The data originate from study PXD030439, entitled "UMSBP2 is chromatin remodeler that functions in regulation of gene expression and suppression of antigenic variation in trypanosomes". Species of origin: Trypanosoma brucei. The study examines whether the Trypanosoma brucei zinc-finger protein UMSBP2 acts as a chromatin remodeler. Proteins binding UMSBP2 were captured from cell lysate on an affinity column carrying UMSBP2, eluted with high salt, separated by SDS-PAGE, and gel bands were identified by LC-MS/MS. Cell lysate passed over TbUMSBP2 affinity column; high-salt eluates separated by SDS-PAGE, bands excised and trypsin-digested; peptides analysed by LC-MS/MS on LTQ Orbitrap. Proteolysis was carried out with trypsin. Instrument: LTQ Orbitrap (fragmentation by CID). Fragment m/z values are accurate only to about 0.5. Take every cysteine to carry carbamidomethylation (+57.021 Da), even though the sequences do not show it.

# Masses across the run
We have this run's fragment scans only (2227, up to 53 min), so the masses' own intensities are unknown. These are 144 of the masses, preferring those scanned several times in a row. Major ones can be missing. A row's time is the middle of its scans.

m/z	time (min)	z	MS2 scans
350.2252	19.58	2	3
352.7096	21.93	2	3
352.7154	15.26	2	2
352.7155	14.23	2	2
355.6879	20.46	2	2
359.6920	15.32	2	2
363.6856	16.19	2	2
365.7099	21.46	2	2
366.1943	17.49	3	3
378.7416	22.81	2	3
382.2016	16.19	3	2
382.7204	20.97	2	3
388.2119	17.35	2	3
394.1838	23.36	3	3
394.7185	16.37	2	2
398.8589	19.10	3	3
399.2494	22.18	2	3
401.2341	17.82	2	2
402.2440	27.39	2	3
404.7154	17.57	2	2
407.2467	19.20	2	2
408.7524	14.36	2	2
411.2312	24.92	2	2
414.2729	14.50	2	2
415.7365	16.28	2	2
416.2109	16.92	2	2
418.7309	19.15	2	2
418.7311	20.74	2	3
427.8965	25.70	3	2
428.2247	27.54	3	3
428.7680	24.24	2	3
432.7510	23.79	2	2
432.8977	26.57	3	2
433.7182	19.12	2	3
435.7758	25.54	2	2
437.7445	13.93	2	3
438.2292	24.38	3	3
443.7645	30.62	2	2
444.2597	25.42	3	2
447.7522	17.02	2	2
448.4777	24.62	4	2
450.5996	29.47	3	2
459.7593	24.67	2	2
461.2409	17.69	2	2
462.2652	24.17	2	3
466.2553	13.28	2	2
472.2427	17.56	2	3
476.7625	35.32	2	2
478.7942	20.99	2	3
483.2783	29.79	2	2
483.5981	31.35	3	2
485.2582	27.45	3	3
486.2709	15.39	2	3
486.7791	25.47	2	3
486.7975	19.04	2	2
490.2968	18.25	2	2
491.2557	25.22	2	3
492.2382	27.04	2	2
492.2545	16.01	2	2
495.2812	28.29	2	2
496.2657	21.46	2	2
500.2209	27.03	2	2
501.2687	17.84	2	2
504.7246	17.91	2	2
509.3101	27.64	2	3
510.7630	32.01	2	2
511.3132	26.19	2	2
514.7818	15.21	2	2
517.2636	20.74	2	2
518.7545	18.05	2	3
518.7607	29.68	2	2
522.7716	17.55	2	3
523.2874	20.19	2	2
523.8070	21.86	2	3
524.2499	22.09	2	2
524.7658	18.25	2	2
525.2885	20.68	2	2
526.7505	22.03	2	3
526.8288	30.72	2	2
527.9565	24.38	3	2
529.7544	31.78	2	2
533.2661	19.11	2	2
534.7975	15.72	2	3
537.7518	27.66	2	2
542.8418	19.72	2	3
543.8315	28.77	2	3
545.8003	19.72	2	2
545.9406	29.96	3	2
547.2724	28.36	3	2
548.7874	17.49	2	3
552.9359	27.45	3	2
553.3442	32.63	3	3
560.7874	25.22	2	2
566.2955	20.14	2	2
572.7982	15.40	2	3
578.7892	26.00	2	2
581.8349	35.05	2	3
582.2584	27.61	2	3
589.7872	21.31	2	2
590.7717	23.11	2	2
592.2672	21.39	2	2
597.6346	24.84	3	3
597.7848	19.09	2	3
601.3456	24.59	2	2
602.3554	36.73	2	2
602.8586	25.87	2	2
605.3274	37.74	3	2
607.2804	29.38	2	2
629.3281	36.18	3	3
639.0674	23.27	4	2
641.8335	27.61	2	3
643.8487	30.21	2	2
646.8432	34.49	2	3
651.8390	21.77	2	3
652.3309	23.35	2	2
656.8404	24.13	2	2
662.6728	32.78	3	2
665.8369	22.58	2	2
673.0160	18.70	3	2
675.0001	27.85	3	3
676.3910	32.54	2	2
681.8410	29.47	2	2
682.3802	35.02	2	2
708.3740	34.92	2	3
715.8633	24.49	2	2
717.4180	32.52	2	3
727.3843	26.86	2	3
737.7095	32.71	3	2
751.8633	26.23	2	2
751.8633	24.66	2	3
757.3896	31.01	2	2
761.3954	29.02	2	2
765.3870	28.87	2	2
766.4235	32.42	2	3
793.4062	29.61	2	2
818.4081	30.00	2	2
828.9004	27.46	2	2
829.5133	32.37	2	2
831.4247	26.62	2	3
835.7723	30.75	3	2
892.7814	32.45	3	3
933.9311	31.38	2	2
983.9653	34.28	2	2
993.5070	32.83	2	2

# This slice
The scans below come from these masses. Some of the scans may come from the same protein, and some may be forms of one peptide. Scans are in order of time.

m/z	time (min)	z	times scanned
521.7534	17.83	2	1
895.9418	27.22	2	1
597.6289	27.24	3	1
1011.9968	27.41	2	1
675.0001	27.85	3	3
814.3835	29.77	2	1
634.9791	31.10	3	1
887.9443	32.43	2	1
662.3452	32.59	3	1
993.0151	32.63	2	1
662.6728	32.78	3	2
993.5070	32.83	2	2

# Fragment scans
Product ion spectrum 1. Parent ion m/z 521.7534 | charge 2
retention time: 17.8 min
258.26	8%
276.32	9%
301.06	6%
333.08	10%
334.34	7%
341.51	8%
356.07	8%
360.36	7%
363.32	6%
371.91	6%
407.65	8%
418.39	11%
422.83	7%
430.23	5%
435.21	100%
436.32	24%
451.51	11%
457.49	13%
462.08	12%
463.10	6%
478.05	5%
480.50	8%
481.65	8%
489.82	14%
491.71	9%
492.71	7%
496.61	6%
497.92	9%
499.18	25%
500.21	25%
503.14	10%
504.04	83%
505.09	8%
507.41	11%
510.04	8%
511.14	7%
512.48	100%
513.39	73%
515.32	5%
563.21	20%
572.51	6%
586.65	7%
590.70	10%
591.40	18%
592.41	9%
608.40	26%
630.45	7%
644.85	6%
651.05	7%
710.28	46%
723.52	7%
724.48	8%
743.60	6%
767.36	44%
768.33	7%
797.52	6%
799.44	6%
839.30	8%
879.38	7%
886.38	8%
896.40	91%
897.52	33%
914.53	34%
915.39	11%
Likeliest peptide: RYDQFGEK - firm
From: Chaperone protein DnaJ, putative (30J2.30, Q585V4)
Peak identities: {"333.08": "y3", "608.40": "y5", "886.38": "y7", "435.21": "b3", "563.21": "b4", "710.28": "b5", "767.36": "b6", "896.40": "b7", "879.38": "b7-NH3", "512.48": "precursor-H2O²⁺", "436.32": "b3 iso1", "768.33": "b6 iso1", "897.52": "b7 iso1"}

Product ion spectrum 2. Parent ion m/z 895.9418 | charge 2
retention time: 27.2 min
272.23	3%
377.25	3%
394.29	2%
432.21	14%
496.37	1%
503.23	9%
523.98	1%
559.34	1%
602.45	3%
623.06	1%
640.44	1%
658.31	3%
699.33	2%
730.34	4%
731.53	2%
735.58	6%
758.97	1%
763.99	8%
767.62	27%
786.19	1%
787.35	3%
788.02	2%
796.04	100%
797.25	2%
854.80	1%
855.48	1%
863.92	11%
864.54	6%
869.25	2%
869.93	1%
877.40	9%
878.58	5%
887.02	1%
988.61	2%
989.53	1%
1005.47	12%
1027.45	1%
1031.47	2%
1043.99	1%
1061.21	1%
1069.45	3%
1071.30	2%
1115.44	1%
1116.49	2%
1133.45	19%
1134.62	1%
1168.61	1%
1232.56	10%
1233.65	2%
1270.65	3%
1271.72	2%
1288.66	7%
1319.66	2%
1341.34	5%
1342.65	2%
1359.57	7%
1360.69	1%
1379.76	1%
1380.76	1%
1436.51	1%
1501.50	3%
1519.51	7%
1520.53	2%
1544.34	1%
Likeliest peptide: SIGPGFVQQM[Oxidation]QVACPR - firm
From: Chaperone protein DnaJ, putative (30J2.30, Q585V4)
Peak identities: {"272.23": "y2", "432.21": "y3", "503.23": "y4", "602.45": "y5", "730.34": "y6", "877.40": "y7", "1005.47": "y8", "1133.45": "y9", "1232.56": "y10", "767.62": "y13²⁺", "796.04": "y14²⁺", "658.31": "b7", "1288.66": "b12", "1359.57": "b13", "1270.65": "b12-H2O", "1342.65": "b13-NH3", "731.53": "y6 iso1", "878.58": "y7 iso1", "1134.62": "y9 iso1", "1233.65": "y10 iso1", "1360.69": "b13 iso1"}

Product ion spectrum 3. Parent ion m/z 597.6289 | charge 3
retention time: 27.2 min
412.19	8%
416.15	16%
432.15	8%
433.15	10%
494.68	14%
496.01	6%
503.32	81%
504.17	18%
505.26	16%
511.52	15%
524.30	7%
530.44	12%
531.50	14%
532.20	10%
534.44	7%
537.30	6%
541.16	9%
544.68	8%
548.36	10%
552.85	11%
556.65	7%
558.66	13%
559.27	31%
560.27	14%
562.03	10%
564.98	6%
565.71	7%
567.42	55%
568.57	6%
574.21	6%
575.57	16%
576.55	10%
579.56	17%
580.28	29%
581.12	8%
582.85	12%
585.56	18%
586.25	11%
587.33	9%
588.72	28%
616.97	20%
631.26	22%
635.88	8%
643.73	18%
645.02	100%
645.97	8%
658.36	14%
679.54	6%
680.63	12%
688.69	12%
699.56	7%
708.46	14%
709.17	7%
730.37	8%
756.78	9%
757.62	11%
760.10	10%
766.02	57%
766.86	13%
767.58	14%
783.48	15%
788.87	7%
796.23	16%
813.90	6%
Same neutral mass as scan 2, at another charge and at about the same time. The peaks in common include that scan's b7, y3, y6 and y13²⁺.
Likeliest peptide: SIGPGFVQQM[Oxidation]QVACPR - firm
From: Chaperone protein DnaJ, putative (30J2.30, Q585V4)
Peak identities: {"432.15": "y3", "730.37": "y6", "567.42": "y9²⁺", "616.97": "y10²⁺", "767.58": "y13²⁺", "412.19": "b5", "559.27": "b6", "658.36": "b7", "531.50": "b10²⁺", "645.02": "b12²⁺", "680.63": "b13²⁺", "503.32": "y4 or y8²⁺", "560.27": "b6 iso1"}

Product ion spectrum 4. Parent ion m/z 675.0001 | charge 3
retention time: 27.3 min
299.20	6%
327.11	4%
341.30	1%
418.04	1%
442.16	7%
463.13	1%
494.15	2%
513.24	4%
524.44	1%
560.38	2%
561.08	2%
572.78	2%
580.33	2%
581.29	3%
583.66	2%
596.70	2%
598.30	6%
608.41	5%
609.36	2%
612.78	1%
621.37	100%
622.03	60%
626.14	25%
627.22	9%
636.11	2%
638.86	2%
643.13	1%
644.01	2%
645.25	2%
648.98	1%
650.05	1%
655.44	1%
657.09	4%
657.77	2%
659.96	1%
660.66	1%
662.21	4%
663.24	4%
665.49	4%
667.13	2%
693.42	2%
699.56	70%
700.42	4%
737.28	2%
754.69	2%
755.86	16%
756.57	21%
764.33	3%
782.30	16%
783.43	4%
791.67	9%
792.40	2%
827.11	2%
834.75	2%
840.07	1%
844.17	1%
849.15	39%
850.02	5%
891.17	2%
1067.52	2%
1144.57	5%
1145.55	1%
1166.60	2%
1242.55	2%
Likeliest peptide: YYDALGVPPNASEDDIKR - good
From: Chaperone protein DnaJ, putative (30J2.30, Q585V4)
Peak identities: {"1144.57": "y10", "621.37": "y11²⁺", "699.56": "y13²⁺", "755.86": "y14²⁺", "791.67": "y15²⁺", "849.15": "y16²⁺", "327.11": "b2", "442.16": "b3", "626.14": "b5", "782.30": "b7", "581.29": "b11²⁺", "764.33": "b7-H2O", "299.20": "a2", "598.30": "a5", "627.22": "b5 iso1", "783.43": "b7 iso1", "1145.55": "y10 iso1"}

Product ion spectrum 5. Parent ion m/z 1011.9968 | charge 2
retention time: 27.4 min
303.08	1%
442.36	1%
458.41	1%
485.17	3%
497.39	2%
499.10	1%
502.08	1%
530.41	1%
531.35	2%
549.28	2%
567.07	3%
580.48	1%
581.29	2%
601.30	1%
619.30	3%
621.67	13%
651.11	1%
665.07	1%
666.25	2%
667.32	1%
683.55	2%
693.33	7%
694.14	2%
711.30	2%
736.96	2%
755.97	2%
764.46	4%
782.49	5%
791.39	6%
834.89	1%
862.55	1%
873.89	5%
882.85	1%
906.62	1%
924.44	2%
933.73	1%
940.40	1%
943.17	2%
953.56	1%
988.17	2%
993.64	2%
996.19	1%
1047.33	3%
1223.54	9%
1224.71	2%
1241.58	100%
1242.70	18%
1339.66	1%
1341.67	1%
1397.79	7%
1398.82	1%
The same neutral mass as scan 4, at another charge and at about the same time. Shared peaks include that scan's b7, y11²⁺, y14²⁺ and y15²⁺.
Likeliest peptide: YYDALGVPPNASEDDIKR - firm
From: Chaperone protein DnaJ, putative (30J2.30, Q585V4)
Peak identities: {"531.35": "y4", "1241.58": "y11", "621.67": "y11²⁺", "1397.79": "y13", "755.97": "y14²⁺", "791.39": "y15²⁺", "683.55": "b6", "782.49": "b7", "1223.54": "y11-H2O", "764.46": "b7-H2O", "485.17": "a4", "1242.70": "y11 iso1", "1398.82": "y13 iso1"}

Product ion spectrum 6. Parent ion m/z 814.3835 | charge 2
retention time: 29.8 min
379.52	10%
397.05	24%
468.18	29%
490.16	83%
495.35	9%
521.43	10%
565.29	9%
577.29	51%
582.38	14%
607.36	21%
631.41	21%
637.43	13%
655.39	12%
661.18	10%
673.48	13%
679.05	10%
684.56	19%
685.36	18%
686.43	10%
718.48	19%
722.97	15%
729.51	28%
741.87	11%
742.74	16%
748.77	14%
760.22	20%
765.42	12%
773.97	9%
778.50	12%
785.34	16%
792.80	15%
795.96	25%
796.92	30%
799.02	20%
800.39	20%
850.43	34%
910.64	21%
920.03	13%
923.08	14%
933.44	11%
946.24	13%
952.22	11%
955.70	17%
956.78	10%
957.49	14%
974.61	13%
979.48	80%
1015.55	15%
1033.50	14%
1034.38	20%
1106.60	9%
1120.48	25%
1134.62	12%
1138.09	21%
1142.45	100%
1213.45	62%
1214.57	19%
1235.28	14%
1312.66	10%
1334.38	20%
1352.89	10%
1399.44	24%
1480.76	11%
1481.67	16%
Likeliest peptide: EVSVAYECLSDVEK - firm
From: Chaperone protein DnaJ, putative (30J2.30, Q585V4)
Peak identities: {"490.16": "y4", "577.29": "y5", "850.43": "y7", "979.48": "y8", "1142.45": "y9", "1213.45": "y10", "607.36": "y10²⁺", "1312.66": "y11", "1399.44": "y12", "1481.67": "b13", "397.05": "b4-H2O", "468.18": "b5-H2O", "760.22": "b7-H2O", "1033.50": "b9-H2O", "1120.48": "b10-H2O", "1214.57": "y10 iso1"}

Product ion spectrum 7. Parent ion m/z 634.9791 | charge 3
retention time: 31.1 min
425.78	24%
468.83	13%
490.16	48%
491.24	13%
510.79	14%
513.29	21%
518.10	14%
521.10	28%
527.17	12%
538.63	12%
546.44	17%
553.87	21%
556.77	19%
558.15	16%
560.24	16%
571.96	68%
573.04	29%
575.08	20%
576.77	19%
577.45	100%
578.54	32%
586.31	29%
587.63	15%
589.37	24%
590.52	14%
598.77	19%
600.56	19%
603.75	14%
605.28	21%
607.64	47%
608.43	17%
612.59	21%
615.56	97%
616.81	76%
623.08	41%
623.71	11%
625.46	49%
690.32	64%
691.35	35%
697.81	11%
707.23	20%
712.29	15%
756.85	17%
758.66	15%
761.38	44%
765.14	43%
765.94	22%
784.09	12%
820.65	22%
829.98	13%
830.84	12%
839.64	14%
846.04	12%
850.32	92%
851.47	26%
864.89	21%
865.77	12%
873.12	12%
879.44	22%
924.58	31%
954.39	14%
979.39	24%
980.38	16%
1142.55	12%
Compared with scan 6, the neutral mass is about 275.16 Da heavier. Recurring here: scan 6's y4, y7, y8 and y9.
Likeliest peptide: FKEVSVAYECLSDVEK - firm
From: Chaperone protein DnaJ, putative (30J2.30, Q585V4)
Peak identities: {"490.16": "y4", "850.32": "y7", "425.78": "y7²⁺", "979.39": "y8", "1142.55": "y9", "571.96": "y9²⁺", "761.38": "b7", "924.58": "b8", "527.17": "b9²⁺", "707.23": "b12²⁺", "765.14": "b13²⁺", "560.24": "y5-NH3", "607.64": "y10²⁺ or b10²⁺", "690.32": "y6 or b6", "491.24": "y4 iso1", "851.47": "y7 iso1", "980.38": "y8 iso1"}

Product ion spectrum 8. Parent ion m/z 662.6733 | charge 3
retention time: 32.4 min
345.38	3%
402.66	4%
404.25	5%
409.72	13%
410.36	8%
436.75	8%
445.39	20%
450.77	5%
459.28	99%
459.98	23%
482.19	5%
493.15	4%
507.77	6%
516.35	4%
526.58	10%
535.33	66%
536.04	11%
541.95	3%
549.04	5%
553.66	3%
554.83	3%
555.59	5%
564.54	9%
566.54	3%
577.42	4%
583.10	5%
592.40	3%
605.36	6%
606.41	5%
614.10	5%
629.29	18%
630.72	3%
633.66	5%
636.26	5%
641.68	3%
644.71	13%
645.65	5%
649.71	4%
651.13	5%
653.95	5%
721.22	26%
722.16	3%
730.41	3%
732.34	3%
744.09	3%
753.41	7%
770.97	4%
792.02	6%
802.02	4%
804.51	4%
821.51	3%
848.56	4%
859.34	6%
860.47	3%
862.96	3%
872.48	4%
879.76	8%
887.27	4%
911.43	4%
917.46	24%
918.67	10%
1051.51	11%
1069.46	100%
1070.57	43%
Likeliest peptide: DIVHQQPVPLETFYN[Deamidated]GK - good
From: Chaperone protein DnaJ, putative (30J2.30, Q585V4)
Peak identities: {"482.19": "y4", "629.29": "y5", "730.41": "y6", "859.34": "y7", "1069.46": "y9", "535.33": "y9²⁺", "879.76": "y15²⁺", "721.22": "b6", "409.72": "b7²⁺", "917.46": "b8", "459.28": "b8²⁺", "507.77": "b9²⁺", "564.54": "b10²⁺", "1051.51": "y9-H2O", "722.16": "b6 iso1", "860.47": "y7 iso1", "1070.57": "y9 iso1"}

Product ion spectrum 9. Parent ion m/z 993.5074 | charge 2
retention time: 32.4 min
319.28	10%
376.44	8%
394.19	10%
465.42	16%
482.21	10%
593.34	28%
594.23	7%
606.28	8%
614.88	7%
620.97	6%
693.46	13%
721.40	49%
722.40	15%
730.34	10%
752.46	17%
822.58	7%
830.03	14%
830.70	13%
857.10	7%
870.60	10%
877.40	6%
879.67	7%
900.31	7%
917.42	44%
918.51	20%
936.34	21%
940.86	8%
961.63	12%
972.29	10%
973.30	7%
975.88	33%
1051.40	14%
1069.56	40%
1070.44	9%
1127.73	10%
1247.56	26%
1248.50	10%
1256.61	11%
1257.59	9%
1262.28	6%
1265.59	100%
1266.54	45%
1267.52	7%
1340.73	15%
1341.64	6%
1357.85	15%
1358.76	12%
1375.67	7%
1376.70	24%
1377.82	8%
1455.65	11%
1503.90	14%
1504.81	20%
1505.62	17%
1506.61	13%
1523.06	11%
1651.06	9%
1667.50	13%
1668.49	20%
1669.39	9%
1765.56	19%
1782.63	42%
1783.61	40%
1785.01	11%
The same neutral mass as scan 8, in a different charge state and at about the same time. Shared peaks include scan 8's b6, b8, y4, y6, y9 and y15²⁺.
Likeliest peptide: DIVHQQPVPLETFYN[Deamidated]GK - good
From: Chaperone protein DnaJ, putative (30J2.30, Q585V4)
Peak identities: {"319.28": "y3", "482.21": "y4", "730.34": "y6", "972.29": "y8", "1069.56": "y9", "1265.59": "y11", "830.03": "y14²⁺", "879.67": "y15²⁺", "936.34": "y16²⁺", "465.42": "b4", "593.34": "b5", "721.40": "b6", "917.42": "b8", "1127.73": "b10", "1256.61": "b11", "1357.85": "b12", "1504.81": "b13", "1782.63": "b15", "1375.67": "y12-H2O", "1376.70": "y12-NH3", "870.60": "y15-H2O²⁺", "900.31": "b8-NH3", "1340.73": "b12-NH3", "693.46": "a6", "594.23": "b5 iso1", "722.40": "b6 iso1", "918.51": "b8 iso1", "973.30": "y8 iso1", "1070.44": "y9 iso1", "1257.59": "b11 iso1", "1266.54": "y11 iso1", "1341.64": "b12-NH3 iso1", "1358.76": "b12 iso1", "1377.82": "y12-NH3 iso1", "1505.62": "b13 iso1", "1783.61": "b15 iso1"}

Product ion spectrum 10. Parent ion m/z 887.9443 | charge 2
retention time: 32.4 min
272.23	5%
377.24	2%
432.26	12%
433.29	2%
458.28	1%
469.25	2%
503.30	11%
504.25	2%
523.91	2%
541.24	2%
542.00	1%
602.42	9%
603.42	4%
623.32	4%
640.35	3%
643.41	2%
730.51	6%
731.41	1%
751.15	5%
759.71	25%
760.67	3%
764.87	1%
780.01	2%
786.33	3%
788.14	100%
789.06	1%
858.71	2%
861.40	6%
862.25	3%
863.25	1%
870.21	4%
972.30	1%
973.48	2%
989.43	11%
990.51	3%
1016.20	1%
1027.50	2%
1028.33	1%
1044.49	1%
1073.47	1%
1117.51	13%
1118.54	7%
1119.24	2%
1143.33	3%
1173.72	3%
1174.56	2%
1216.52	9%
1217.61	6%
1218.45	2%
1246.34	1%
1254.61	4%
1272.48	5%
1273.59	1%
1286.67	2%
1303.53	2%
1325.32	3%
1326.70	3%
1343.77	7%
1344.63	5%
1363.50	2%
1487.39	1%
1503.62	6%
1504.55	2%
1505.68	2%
Relative to scan 3, the neutral mass is about 15.99 Da lighter. Recurring here: scan 3's y3 and y6. Shifted by that mass, divided by the ion's charge: scan 3's y13²⁺ to 759.71.
Likeliest peptide: SIGPGFVQQMQVACPR - firm
From: Chaperone protein DnaJ, putative (30J2.30, Q585V4)
Peak identities: {"272.23": "y2", "432.26": "y3", "503.30": "y4", "602.42": "y5", "730.51": "y6", "861.40": "y7", "989.43": "y8", "1117.51": "y9", "1216.52": "y10", "759.71": "y13²⁺", "788.14": "y14²⁺", "786.33": "b8", "1173.72": "b11", "1272.48": "b12", "1343.77": "b13", "1503.62": "b14", "541.24": "b6-H2O", "640.35": "b7-H2O", "1254.61": "b12-H2O", "1326.70": "b13-NH3", "433.29": "y3 iso1", "504.25": "y4 iso1", "603.42": "y5 iso1", "731.41": "y6 iso1", "862.25": "y7 iso1", "990.51": "y8 iso1", "1118.54": "y9 iso1", "1174.56": "b11 iso1", "1217.61": "y10 iso1", "1273.59": "b12 iso1", "1344.63": "b13 iso1", "1504.55": "b14 iso1"}

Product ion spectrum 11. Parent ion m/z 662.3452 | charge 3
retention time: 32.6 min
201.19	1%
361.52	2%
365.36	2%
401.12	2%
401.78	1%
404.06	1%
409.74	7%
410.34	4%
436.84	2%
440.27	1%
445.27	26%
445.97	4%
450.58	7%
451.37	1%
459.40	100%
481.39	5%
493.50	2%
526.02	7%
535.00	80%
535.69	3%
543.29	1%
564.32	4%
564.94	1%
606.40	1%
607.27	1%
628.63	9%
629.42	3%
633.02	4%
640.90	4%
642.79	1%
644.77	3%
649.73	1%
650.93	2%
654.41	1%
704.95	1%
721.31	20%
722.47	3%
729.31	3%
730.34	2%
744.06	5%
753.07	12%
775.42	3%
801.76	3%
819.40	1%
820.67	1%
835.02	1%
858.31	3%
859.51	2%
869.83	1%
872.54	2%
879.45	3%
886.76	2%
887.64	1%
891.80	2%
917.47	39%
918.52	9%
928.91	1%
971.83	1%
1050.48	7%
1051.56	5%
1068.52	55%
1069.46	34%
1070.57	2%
Relative to scan 8, this peptide measures about 0.98 Da lighter. Recurring here: that scan's b6, b7²⁺, b8, b8²⁺, b10²⁺, y9²⁺ and y15²⁺.
Likeliest peptide: DIVHQQPVPLETFYNGK - firm
From: Chaperone protein DnaJ, putative (30J2.30, Q585V4)
Peak identities: {"729.31": "y6", "858.31": "y7", "1068.52": "y9", "535.00": "y9²⁺", "633.02": "y11²⁺", "879.45": "y15²⁺", "721.31": "b6", "409.74": "b7²⁺", "917.47": "b8", "459.40": "b8²⁺", "564.32": "b10²⁺", "628.63": "b11²⁺", "753.07": "b13²⁺", "1050.48": "y9-H2O", "744.06": "b13-H2O²⁺", "722.47": "b6 iso1", "859.51": "y7 iso1", "918.52": "b8 iso1", "1051.56": "y9-H2O iso1", "1069.46": "y9 iso1"}

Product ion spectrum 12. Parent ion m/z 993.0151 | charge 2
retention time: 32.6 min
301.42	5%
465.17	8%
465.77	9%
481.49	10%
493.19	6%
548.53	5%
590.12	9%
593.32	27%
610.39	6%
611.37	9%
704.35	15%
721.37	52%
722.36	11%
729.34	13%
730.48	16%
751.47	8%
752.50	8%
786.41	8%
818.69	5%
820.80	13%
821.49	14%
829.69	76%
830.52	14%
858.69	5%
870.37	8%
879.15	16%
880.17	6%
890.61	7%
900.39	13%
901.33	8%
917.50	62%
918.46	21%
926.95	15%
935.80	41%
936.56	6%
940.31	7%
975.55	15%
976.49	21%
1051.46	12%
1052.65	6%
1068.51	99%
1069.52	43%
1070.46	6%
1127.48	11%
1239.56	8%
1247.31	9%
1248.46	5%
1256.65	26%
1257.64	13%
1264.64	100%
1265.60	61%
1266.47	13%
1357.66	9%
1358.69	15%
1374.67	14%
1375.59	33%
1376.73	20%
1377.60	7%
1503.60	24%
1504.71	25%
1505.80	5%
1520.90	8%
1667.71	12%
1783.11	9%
The same neutral mass as scan 11, in a different charge state and at about the same time. Shared peaks include scan 11's b6, b8, y6, y9 and y15²⁺.
Likeliest peptide: DIVHQQPVPLETFYNGK - firm
From: Chaperone protein DnaJ, putative (30J2.30, Q585V4)
Peak identities: {"729.34": "y6", "1068.51": "y9", "1264.64": "y11", "1520.90": "y13", "829.69": "y14²⁺", "879.15": "y15²⁺", "935.80": "y16²⁺", "465.17": "b4", "593.32": "b5", "721.37": "b6", "917.50": "b8", "1127.48": "b10", "1256.65": "b11", "1357.66": "b12", "1504.71": "b13", "1667.71": "b14", "610.39": "y5-H2O", "611.37": "y5-NH3", "1051.46": "y9-NH3", "1374.67": "y12-H2O", "704.35": "b6-NH3", "900.39": "b8-NH3", "1239.56": "b11-NH3", "722.36": "b6 iso1", "901.33": "b8-NH3 iso1", "918.46": "b8 iso1", "1052.65": "y9-NH3 iso1", "1069.52": "y9 iso1", "1257.64": "b11 iso1", "1265.60": "y11 iso1", "1505.80": "b13 iso1"}

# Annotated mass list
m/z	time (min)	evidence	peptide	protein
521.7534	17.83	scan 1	RYDQFGEK	30J2.30
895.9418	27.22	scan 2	SIGPGFVQQM[Oxidation]QVACPR	30J2.30
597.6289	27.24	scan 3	SIGPGFVQQM[Oxidation]QVACPR	30J2.30
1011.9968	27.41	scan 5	YYDALGVPPNASEDDIKR	30J2.30
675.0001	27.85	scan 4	YYDALGVPPNASEDDIKR	30J2.30
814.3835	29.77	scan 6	EVSVAYECLSDVEK	30J2.30
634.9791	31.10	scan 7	FKEVSVAYECLSDVEK	30J2.30
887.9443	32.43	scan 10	SIGPGFVQQMQVACPR	30J2.30
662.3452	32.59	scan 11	DIVHQQPVPLETFYNGK	30J2.30
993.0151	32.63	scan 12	DIVHQQPVPLETFYNGK	30J2.30
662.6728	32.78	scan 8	DIVHQQPVPLETFYN[Deamidated]GK	30J2.30
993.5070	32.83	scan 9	DIVHQQPVPLETFYN[Deamidated]GK	30J2.30

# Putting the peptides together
- Scans 1, 2, 3, 4, 5, 6, 7, 8, 9, 10, 11 and 12: 6 peptides of Chaperone protein DnaJ, putative (30J2.30, Q585V4). These scans cover residues 11-28, 51-66, 69-76, 108-124 and 167-182 of its 404 residues.